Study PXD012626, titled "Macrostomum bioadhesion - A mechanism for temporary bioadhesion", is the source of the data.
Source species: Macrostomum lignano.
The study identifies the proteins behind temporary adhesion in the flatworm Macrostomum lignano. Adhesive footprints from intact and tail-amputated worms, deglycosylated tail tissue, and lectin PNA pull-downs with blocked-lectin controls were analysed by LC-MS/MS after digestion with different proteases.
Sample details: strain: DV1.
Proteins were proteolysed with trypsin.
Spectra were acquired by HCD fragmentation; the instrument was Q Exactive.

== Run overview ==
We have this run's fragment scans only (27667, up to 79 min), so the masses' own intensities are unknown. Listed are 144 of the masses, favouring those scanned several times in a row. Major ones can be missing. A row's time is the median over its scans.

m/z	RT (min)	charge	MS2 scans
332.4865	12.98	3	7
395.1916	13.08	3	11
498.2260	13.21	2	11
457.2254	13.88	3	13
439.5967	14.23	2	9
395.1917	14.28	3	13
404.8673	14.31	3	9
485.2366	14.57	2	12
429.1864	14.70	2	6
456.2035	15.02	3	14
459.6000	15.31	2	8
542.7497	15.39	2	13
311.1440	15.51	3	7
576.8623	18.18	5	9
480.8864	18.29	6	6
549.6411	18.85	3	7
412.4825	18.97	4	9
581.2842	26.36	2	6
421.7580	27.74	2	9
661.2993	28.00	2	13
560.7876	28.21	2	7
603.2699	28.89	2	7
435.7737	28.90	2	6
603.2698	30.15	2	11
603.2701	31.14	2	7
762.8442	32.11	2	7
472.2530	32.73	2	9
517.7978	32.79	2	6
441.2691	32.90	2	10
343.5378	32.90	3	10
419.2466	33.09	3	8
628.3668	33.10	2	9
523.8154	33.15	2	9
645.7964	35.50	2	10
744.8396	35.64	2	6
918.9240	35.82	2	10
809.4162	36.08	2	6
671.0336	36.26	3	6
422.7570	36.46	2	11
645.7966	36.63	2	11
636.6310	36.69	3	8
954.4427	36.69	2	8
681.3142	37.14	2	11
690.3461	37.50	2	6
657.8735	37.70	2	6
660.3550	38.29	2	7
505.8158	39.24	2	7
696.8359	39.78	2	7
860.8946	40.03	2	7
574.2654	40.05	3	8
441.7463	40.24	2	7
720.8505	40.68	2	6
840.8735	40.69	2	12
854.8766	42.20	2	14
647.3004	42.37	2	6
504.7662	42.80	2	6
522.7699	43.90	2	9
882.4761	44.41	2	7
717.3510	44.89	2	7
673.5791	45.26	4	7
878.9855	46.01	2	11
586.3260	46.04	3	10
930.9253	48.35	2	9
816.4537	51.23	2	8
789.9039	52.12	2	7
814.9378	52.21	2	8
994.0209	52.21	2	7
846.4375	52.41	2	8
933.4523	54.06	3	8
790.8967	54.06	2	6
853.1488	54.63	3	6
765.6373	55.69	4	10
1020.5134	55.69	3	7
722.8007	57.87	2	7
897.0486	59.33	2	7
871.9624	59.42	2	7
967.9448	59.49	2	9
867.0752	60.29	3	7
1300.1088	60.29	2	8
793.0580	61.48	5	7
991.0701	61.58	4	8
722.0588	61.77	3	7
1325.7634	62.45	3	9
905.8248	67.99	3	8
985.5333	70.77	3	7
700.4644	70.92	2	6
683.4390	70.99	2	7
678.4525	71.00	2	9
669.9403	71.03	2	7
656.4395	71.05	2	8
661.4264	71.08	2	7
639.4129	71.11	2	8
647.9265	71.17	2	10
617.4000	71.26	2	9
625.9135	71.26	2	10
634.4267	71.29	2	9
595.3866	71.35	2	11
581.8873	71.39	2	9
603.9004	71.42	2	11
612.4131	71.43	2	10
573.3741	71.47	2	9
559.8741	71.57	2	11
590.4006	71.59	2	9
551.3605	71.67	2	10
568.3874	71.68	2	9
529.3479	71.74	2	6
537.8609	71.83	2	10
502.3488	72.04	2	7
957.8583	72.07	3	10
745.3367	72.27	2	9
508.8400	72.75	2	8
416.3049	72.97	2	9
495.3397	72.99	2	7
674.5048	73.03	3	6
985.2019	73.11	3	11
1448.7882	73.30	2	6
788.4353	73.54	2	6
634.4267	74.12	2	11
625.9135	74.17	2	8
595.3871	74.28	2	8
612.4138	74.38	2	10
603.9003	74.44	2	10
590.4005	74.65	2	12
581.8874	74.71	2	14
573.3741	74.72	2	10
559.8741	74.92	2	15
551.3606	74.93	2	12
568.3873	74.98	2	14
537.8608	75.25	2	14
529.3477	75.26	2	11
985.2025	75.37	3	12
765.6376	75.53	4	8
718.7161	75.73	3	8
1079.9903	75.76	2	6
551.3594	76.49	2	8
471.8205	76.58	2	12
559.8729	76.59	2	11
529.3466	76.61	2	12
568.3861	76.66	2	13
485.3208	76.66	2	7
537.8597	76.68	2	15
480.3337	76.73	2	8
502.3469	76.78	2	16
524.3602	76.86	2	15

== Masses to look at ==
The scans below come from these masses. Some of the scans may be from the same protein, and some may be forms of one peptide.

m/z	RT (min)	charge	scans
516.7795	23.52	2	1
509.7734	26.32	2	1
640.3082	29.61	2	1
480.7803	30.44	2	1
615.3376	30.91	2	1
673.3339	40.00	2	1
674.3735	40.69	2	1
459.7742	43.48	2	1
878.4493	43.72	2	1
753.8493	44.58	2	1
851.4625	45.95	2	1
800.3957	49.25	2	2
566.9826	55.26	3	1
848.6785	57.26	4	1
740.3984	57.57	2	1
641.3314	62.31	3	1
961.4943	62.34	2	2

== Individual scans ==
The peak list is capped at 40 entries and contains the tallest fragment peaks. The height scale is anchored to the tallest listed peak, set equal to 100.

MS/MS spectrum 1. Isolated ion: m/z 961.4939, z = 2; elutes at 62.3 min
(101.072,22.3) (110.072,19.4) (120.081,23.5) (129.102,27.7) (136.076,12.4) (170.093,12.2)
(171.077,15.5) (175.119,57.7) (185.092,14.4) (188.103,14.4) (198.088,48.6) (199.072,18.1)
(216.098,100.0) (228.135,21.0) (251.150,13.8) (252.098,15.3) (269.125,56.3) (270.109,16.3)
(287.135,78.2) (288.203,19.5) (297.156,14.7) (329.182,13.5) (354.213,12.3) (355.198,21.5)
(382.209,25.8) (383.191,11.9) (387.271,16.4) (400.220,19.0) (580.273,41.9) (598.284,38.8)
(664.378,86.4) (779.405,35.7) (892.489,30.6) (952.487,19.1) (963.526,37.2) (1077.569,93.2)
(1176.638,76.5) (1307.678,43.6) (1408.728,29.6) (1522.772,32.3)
Assigned peaks:
- 175.12: y1
- 288.20: y2
- 387.27: y3
- 664.38: y5
- 779.41: y6
- 892.49: y7
- 963.53: y8
- 1077.57: y9
- 1176.64: y10
- 1307.68: y11
- 1408.73: y12
- 1522.77: y13
- 216.10: b2
- 287.14: b3
- 400.22: b4
- 198.09: b2-18
- 199.07: b2-17
- 269.13: b3-18
- 270.11: b3-17
- 382.21: b4-18
- 383.19: b4-17
- 598.28: b6-17
- 101.07: a1
- 188.10: a2
- 952.49: prec-18^2
- 228.14: int LN
- 329.18: int LNT
- 136.08: Y immonium
Plausible peptides:
* QSALNTMVNALDNYVIR | 99%

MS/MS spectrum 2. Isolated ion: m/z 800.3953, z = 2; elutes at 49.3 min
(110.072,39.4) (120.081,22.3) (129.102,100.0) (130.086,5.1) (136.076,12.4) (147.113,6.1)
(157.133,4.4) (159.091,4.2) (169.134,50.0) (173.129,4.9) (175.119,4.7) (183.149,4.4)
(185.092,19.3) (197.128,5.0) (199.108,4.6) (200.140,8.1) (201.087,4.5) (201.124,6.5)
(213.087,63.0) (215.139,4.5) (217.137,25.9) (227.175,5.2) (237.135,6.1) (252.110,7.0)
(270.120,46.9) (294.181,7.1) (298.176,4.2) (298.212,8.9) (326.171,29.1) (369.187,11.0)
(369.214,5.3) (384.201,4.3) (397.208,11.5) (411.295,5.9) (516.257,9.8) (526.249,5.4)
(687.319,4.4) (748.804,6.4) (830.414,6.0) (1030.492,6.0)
Assigned peaks:
- 270.12: y2
- 369.19: y3
- 516.26: y4
- 830.41: y7
- 1030.49: y9
- 252.11: y2-18
- 217.14: a2
- 326.17: int PDL
- 384.20: int FVH
- 397.21: int PDLA
- 526.25: int PDLAE
- 110.07: H immonium
- 120.08: F immonium
Plausible peptides:
* LMPDLAESNIFVHN | 90%

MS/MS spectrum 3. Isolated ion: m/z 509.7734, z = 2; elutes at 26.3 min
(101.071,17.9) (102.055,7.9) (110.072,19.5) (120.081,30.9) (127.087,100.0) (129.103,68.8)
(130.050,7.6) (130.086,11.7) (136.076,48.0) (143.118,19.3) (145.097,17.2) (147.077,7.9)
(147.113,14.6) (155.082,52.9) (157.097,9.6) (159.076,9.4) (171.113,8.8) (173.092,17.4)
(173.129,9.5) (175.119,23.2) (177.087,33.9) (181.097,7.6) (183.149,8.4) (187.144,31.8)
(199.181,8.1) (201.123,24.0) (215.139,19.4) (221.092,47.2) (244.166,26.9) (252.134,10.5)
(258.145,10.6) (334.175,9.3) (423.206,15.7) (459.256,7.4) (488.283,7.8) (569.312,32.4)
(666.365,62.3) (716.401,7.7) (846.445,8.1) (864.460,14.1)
Assigned peaks:
- 147.11: y1
- 244.17: y2
- 569.31: y5
- 666.37: y6
- 864.46: y8
- 155.08: b2
- 252.13: b3
- 129.10: y1-18
- 130.09: y1-17
- 127.09: a2
- 423.21: int PPPM
Plausible peptides:
* GPPTPPPMPK | 99%

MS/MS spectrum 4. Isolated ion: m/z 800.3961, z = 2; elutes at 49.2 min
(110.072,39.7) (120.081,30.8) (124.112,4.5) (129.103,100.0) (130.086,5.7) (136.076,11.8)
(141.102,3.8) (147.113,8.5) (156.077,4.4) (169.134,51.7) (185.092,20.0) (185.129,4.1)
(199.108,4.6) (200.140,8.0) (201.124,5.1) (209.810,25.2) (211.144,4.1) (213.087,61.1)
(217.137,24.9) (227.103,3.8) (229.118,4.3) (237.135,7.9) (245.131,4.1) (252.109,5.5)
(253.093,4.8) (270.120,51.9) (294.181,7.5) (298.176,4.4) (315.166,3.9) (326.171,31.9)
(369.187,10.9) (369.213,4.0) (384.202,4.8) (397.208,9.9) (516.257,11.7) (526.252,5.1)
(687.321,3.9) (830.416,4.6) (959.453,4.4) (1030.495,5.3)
The same precursor as scan 2 and at about the same time. Shared peaks include that scan's y2, y3, y4, y7 and y9.
Assigned peaks:
- 270.12: y2
- 369.19: y3
- 516.26: y4
- 830.42: y7
- 959.45: y8
- 1030.50: y9
- 245.13: b2
- 252.11: y2-18
- 253.09: y2-17
- 217.14: a2
- 315.17: int SNI
- 326.17: int PDL
- 384.20: int FVH
- 397.21: int PDLA
- 526.25: int PDLAE
- 110.07: H immonium
- 120.08: F immonium
Plausible peptides:
* LMPDLAESNIFVHN | 99%

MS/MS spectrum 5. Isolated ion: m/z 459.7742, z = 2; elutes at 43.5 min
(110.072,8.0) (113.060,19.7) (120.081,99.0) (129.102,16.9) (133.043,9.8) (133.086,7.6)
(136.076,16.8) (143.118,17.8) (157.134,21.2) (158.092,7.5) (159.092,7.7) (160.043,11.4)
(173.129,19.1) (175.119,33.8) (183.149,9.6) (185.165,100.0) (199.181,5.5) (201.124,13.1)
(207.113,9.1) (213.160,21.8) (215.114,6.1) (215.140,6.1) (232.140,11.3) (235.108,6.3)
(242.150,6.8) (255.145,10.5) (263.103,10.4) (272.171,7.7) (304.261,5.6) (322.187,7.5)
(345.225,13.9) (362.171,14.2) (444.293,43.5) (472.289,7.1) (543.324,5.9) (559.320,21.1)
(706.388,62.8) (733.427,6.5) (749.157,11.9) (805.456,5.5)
Assigned peaks:
- 175.12: y1
- 232.14: y2
- 345.23: y3
- 444.29: y4
- 559.32: y5
- 706.39: y6
- 805.46: y7
- 213.16: b2
- 158.09: y1-17
- 215.11: y2-17
- 185.17: a2
- 235.11: int FD-28
- 263.10: int FD
- 362.17: int VFD
- 120.08: F immonium
Plausible peptides:
* LVFDVIGR | 50%
* IVFDVIGR | 50%

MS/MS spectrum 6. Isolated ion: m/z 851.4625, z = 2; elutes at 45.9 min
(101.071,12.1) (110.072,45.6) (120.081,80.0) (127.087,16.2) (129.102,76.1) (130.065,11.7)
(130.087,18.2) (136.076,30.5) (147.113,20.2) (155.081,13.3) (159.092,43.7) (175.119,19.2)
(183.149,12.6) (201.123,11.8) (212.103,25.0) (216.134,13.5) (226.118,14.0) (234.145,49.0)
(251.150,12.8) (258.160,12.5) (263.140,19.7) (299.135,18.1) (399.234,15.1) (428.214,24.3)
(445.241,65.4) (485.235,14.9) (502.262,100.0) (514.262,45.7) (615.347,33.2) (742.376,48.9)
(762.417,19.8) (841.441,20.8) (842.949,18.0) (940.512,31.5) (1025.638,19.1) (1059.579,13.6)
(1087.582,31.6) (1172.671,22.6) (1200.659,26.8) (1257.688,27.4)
Assigned peaks:
- 147.11: y1
- 234.15: y2
- 445.24: y4
- 502.26: y5
- 615.35: y6
- 762.42: y7
- 399.23: b3
- 514.26: b4
- 742.38: b6
- 841.44: b7
- 940.51: b8
- 1087.58: b9
- 1200.66: b10
- 1257.69: b11
- 129.10: y1-18
- 130.09: y1-17
- 216.13: y2-18
- 428.21: y4-17
- 485.24: y5-17
- 1059.58: a9
- 1172.67: a10
- 842.95: prec-17^2
- 127.09: int GP-28
- 155.08: int GP
- 212.10: int PN
- 299.14: int PNS
- 120.08: F immonium
Plausible peptides:
* RLEDLDVVFLGPNSK | 99%

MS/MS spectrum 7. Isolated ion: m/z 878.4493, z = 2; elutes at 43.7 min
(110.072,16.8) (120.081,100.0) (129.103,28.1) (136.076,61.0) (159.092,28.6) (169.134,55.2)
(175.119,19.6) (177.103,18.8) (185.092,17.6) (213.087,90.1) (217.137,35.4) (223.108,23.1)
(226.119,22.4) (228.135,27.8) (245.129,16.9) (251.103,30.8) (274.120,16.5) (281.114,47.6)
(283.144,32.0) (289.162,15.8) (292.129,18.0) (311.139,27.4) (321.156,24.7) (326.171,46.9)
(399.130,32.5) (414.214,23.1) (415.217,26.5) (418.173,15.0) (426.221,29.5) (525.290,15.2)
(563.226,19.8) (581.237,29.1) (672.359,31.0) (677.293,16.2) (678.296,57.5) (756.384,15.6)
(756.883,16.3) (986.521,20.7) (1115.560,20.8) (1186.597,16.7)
Against scan 4, the neutral mass is about 156.11 Da heavier. The peaks in common include that scan's b2. Moved by the same mass: scan 4's y2 to 426.22 (y3 here), y3 to 525.29 (y4 here), y4 to 672.36 (y5 here), y7 to 986.52 (y8 here), y8 to 1115.56 (y9 here).
Assigned peaks:
- 175.12: y1
- 289.16: y2
- 426.22: y3
- 525.29: y4
- 672.36: y5
- 986.52: y8
- 1115.56: y9
- 1186.60: y10
- 756.38: y13^2
- 245.13: b2
- 217.14: a2
- 326.17: int PDL
- 110.07: H immonium
- 120.08: F immonium
- 756.88: y13^2 13C
Plausible peptides:
* LMPDLAESNIFVHNR | 99%

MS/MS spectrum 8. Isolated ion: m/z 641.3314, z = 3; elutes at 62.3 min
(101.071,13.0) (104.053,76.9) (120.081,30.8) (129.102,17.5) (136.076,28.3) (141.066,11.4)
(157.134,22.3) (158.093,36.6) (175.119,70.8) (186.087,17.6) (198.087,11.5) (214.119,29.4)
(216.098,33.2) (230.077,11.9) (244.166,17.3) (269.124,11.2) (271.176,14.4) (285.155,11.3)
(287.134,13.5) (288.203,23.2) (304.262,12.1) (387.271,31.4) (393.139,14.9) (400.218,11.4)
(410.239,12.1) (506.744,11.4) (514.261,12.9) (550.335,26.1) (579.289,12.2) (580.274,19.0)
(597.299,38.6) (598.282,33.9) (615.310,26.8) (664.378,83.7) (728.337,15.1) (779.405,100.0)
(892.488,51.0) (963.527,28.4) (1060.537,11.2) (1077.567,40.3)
The same neutral mass as scan 1, at another charge and at about the same time. Shared peaks include scan 1's y1, y2, y3, y5, y6, y7, y8 and y9.
Assigned peaks:
- 175.12: y1
- 288.20: y2
- 387.27: y3
- 550.34: y4
- 664.38: y5
- 779.41: y6
- 892.49: y7
- 963.53: y8
- 1077.57: y9
- 216.10: b2
- 287.13: b3
- 400.22: b4
- 514.26: b5
- 615.31: b6
- 158.09: y1-17
- 271.18: y2-17
- 1060.54: y9-17
- 198.09: b2-18
- 269.12: b3-18
- 597.30: b6-18
- 598.28: b6-17
- 728.34: b7-18
- 101.07: a1
- 186.09: int NA
- 214.12: int VN
- 230.08: int DN
- 285.16: int VNA
- 393.14: int DNY
- 104.05: M immonium
- 136.08: Y immonium
Plausible peptides:
* QSALNTMVNALDNYVIR | 99%

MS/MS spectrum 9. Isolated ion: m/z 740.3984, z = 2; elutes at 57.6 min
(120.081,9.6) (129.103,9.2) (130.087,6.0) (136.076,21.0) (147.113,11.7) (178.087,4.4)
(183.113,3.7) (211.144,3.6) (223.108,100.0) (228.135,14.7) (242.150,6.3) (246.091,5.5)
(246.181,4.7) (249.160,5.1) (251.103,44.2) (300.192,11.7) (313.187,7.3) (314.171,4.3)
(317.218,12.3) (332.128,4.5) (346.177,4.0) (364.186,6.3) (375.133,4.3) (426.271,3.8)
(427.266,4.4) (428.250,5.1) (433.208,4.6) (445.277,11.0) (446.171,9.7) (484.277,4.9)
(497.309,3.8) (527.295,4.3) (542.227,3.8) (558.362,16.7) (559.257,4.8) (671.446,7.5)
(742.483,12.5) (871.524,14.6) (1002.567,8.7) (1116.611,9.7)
Assigned peaks:
- 147.11: y1
- 246.18: y2
- 317.22: y3
- 445.28: y4
- 558.36: y5
- 671.45: y6
- 742.48: y7
- 871.52: y8
- 1002.57: y9
- 1116.61: y10
- 251.10: b2
- 364.19: b3
- 129.10: y1-18
- 130.09: y1-17
- 300.19: y3-17
- 427.27: y4-18
- 428.25: y4-17
- 346.18: b3-18
- 223.11: a2
- 228.14: int LN
- 242.15: int LQ
- 246.09: int NM
- 313.19: int LQA
- 314.17: int EAI
- 332.13: int MEA
- 375.13: int NME
- 426.27: int AILQ
- 446.17: int NMEA
- 136.08: Y immonium
Plausible peptides:
* SYLNMEAILQAVK | 99%

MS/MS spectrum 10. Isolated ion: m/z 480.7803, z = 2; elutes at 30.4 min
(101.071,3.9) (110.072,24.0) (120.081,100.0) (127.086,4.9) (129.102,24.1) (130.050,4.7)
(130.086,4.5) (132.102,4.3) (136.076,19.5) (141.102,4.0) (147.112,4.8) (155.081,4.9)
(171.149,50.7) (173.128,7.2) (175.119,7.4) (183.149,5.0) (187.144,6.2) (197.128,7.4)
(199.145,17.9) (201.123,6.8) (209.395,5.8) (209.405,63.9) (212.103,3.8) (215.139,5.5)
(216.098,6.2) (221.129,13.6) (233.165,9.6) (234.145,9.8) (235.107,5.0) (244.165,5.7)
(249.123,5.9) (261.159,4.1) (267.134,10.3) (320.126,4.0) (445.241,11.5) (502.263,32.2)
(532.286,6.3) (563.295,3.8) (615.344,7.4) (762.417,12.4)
Against scan 6, the neutral mass is about 741.36 Da lighter. Recurring here: that scan's y1, y2, y4, y5, y6 and y7. Moved by the same mass: that scan's b8 to 199.15 (b2 here).
Assigned peaks:
- 147.11: y1
- 234.15: y2
- 445.24: y4
- 502.26: y5
- 615.34: y6
- 762.42: y7
- 199.15: b2
- 129.10: y1-18
- 130.09: y1-17
- 171.15: a2
- 127.09: int GP-28
- 155.08: int GP
- 212.10: int PN
- 233.17: int FL-28
- 261.16: int FL
- 120.08: F immonium
Plausible peptides:
* VVFLGPNSK | 99%

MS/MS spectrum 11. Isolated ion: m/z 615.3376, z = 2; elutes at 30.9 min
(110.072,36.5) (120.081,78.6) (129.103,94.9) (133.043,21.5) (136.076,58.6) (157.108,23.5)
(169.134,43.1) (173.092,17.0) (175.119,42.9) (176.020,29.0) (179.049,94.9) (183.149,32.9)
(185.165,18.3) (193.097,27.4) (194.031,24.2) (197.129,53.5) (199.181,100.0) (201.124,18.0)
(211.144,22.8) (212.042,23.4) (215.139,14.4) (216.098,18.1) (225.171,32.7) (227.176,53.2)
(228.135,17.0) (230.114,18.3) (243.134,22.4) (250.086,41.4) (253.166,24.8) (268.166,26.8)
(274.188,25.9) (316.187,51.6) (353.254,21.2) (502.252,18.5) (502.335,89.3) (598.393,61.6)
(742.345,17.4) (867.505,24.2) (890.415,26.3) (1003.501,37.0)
Assigned peaks:
- 179.05: y1
- 250.09: y2
- 890.42: y8
- 1003.50: y9
- 502.25: y9^2
- 227.18: b2
- 867.51: b8
- 199.18: a2
- 133.04: C(cam) immonium
Plausible peptides:
* ILIANRGEIAC[Carbamidomethyl] | 99%

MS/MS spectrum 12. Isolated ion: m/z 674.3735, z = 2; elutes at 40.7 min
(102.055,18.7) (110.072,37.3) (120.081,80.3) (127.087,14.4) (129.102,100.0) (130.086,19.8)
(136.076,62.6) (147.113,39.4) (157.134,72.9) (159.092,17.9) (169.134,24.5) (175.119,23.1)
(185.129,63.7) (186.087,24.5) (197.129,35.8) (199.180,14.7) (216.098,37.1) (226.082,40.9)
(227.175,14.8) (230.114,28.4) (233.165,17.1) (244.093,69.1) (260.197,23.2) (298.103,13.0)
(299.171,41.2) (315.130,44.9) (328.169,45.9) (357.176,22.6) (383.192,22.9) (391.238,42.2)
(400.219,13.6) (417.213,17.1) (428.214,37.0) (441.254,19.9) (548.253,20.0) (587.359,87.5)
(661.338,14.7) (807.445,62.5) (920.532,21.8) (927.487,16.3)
Assigned peaks:
- 147.11: y1
- 260.20: y2
- 391.24: y3
- 587.36: y5
- 807.45: y7
- 920.53: y8
- 185.13: b2
- 299.17: b3
- 428.21: b4
- 129.10: y1-18
- 130.09: y1-17
- 157.13: a2
- 400.22: a4
- 169.13: int PV-28
- 186.09: int AN
- 197.13: int PV
- 216.10: int NE-28
- 226.08: int NE-18
- 244.09: int NE
- 315.13: int ANE
- 328.17: int PVM
- 357.18: int NEI
- 417.21: int GYPV
- 441.25: int PVMI
- 102.06: E immonium
- 136.08: Y immonium
Plausible peptides:
* IANEIGYPVMIK | 99%

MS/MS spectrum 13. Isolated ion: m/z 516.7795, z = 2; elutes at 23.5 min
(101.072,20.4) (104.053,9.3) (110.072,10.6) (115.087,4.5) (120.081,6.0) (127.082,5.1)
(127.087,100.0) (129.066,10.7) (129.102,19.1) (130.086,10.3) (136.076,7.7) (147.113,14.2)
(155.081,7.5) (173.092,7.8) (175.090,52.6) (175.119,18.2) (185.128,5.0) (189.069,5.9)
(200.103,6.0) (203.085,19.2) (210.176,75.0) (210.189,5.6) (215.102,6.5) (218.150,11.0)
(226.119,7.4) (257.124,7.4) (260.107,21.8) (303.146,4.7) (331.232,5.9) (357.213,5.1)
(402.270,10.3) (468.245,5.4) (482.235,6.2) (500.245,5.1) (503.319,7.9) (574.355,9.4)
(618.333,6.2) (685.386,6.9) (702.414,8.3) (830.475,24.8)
Assigned peaks:
- 147.11: y1
- 218.15: y2
- 331.23: y3
- 402.27: y4
- 503.32: y5
- 574.36: y6
- 702.41: y7
- 830.48: y9
- 203.09: b2
- 260.11: b3
- 129.10: y1-18
- 130.09: y1-17
- 685.39: y7-17
- 175.09: a2
- 257.12: int GAQ
- 357.21: int ATAL
- 101.07: Q immonium
- 104.05: M immonium
Plausible peptides:
* AMGAQATALAK | 99%

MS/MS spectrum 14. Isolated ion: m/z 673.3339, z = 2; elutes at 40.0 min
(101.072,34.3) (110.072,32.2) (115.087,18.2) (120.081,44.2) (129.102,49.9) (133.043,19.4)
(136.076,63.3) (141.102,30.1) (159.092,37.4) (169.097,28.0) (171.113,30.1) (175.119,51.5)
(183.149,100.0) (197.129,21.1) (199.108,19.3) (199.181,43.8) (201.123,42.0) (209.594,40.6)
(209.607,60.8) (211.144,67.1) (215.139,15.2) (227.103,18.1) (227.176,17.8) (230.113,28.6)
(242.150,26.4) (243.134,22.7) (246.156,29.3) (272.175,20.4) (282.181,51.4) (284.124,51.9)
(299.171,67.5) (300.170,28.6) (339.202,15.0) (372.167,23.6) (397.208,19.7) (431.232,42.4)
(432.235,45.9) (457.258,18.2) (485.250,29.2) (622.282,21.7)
Assigned peaks:
- 175.12: y1
- 622.28: y5
- 397.21: b4
- 201.12: a2
- 133.04: C(cam) immonium
Plausible peptides:
* EVPADLVVMGC[Carbamidomethyl]R | 70%
* something unlisted | 30%

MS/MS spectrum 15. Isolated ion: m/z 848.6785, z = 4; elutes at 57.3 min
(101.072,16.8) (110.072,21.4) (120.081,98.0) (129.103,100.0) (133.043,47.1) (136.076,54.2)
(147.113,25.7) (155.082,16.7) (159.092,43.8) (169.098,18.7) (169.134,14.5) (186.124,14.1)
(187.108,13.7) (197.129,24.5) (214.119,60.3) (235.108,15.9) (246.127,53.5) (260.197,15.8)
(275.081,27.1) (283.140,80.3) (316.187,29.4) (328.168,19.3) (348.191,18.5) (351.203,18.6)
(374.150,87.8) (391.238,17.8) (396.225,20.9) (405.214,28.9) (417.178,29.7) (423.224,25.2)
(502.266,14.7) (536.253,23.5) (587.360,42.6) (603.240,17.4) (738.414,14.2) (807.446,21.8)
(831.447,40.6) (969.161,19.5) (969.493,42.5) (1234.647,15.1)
Against scan 12, the neutral mass is about 2043.95 Da heavier. The peaks in common include scan 12's y1, y2, y3, y5 and y7.
Assigned peaks:
- 147.11: y1
- 260.20: y2
- 391.24: y3
- 587.36: y5
- 807.45: y7
- 1234.65: y11
- 738.41: y13^2
- 969.16: y27^3
- 214.12: b2
- 374.15: b3
- 129.10: y1-18
- 186.12: a2
- 328.17: int PVM
- 417.18: int PGFD
- 603.24: int PGFDGE
- 120.08: F immonium
- 133.04: C(cam) immonium
- 136.08: Y immonium
- 969.49: y27^3 13C
Plausible peptides:
* VNC[Carbamidomethyl]IPGFDGEVKDADEAVKIANEIGYPVMIK | 90%

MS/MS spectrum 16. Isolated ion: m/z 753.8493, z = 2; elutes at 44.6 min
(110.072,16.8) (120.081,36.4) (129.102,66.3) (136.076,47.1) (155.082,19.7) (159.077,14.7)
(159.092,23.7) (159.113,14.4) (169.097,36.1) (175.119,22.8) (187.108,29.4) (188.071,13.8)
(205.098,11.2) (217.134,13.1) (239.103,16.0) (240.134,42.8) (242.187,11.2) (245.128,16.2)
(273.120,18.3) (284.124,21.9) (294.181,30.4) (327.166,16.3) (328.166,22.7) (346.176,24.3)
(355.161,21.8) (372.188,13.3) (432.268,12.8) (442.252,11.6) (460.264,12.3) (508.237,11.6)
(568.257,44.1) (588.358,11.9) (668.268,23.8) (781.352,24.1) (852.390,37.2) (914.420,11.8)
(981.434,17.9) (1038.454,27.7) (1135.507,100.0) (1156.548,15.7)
Assigned peaks:
- 175.12: y1
- 508.24: y4
- 668.27: y5
- 781.35: y6
- 852.39: y7
- 981.43: y8
- 1038.45: y9
- 1135.51: y10
- 568.26: y10^2
- 187.11: b2
- 372.19: b4
- 169.10: b2-18
- 240.13: b3-18
- 355.16: b4-17
- 159.11: a2
- 155.08: int PG
- 159.08: int SA
- 273.12: int SAN
- 284.12: int PGE
Plausible peptides:
* VSANPGEALC[Carbamidomethyl]AMMR | 99%

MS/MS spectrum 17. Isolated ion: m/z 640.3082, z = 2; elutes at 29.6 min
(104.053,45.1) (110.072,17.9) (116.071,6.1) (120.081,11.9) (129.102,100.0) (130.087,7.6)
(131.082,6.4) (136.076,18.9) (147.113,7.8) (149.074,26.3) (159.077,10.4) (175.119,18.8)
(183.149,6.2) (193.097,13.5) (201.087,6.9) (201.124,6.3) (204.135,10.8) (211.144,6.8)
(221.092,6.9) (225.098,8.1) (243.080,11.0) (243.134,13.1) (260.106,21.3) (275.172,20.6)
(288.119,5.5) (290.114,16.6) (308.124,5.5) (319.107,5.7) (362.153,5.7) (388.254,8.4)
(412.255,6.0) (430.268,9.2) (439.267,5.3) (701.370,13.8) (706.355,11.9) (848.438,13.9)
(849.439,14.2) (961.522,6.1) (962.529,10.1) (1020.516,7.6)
Assigned peaks:
- 147.11: y1
- 204.14: y2
- 275.17: y3
- 388.25: y4
- 706.36: y7
- 1020.52: y10
- 260.11: b2
- 129.10: y1-18
- 130.09: y1-17
- 243.08: b2-17
- 319.11: int SC[Carbamidomethyl]A
- 104.05: M immonium
Plausible peptides:
* MQNSLSC[Carbamidomethyl]AIAGK | 99%

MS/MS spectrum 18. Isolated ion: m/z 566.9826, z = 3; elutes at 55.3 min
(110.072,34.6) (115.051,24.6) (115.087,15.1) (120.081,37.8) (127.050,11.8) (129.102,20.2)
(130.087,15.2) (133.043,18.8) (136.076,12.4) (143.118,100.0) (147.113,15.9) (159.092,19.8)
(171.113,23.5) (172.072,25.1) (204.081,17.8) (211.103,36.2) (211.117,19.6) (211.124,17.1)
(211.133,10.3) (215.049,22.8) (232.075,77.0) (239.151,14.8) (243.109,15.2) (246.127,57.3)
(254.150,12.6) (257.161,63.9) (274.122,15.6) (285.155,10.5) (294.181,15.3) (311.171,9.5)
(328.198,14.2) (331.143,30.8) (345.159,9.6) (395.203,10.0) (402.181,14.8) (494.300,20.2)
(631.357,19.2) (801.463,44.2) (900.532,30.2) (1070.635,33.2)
Assigned peaks:
- 147.11: y1
- 294.18: y2
- 494.30: y4
- 631.36: y5
- 801.46: y7
- 900.53: y8
- 1070.64: y10
- 115.05: b2
- 172.07: b3
- 285.16: b4
- 129.10: y1-18
- 130.09: y1-17
- 257.16: a4
- 331.14: int C[Carbamidomethyl]IG
- 345.16: int IAC[Carbamidomethyl]
- 395.20: int GLHS
- 402.18: int GIAC[Carbamidomethyl]
- 110.07: H immonium
- 120.08: F immonium
- 133.04: C(cam) immonium
Plausible peptides:
* GGGIAC[Carbamidomethyl]IGLVGLHSLFK | 99%

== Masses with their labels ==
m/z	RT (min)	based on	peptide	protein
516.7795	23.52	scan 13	AMGAQATALAK	Propionyl-CoA carboxylase alpha chain, mitochondrial (A0A267H633)
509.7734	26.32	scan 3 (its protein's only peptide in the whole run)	GPPTPPPMPK	Pept_C1 domain-containing protein (A0A267GPI4) (rests on one peptide)
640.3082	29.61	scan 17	MQNSLSC[Carbamidomethyl]AIAGK	Propionyl-CoA carboxylase alpha chain, mitochondrial (A0A267H633)
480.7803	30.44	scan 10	VVFLGPNSK	Propionyl-CoA carboxylase alpha chain, mitochondrial (A0A267H633)
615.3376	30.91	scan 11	ILIANRGEIAC[Carbamidomethyl]	Propionyl-CoA carboxylase alpha chain, mitochondrial (A0A267H633)
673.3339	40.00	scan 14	EVPADLVVMGC[Carbamidomethyl]R (uncertain)	UspA domain-containing protein (A0A267FK68), if the peptide is right
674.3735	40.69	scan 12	IANEIGYPVMIK	Propionyl-CoA carboxylase alpha chain, mitochondrial (A0A267H633)
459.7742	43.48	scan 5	LVFDVIGR (I or L uncertain)	Guanine nucleotide-binding protein G(O) subunit alpha (A0A267E3D7)
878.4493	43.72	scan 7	LMPDLAESNIFVHNR	UspA domain-containing protein (A0A267FK68)
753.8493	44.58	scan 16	VSANPGEALC[Carbamidomethyl]AMMR	UspA domain-containing protein (A0A267FK68)
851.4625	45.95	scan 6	RLEDLDVVFLGPNSK	Propionyl-CoA carboxylase alpha chain, mitochondrial (A0A267H633)
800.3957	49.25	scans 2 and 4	LMPDLAESNIFVHN	UspA domain-containing protein (A0A267FK68)
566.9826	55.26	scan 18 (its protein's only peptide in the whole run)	GGGIAC[Carbamidomethyl]IGLVGLHSLFK	Uncharacterized protein (A0A267GHT9) (rests on one peptide)
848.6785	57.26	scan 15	VNC[Carbamidomethyl]IPGFDGEVKDADEAVKIANEIGYPVMIK	Propionyl-CoA carboxylase alpha chain, mitochondrial (A0A267H633)
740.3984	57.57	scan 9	SYLNMEAILQAVK	Propionyl-CoA carboxylase alpha chain, mitochondrial (A0A267H633)
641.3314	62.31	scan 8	QSALNTMVNALDNYVIR	Propionyl-CoA carboxylase alpha chain, mitochondrial (A0A267H633)
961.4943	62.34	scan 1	QSALNTMVNALDNYVIR	Propionyl-CoA carboxylase alpha chain, mitochondrial (A0A267H633)

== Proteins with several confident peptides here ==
- Scans 1, 6, 8, 9, 10, 11, 12, 13, 15 and 17: 9 peptides of Propionyl-CoA carboxylase alpha chain, mitochondrial (BOX15_Mlig032858g2, A0A267H633). These scans cover residues 50-60, 104-116, 139-153, 173-203, 299-309, 444-460 and 683-694 of its 719 residues.
- Scans 2, 4, 7 and 16: 3 peptides of UspA domain-containing protein (BOX15_Mlig030568g1, A0A267FK68). These scans cover residues 88-116 of its 162 residues. Scan 14 may belong here too.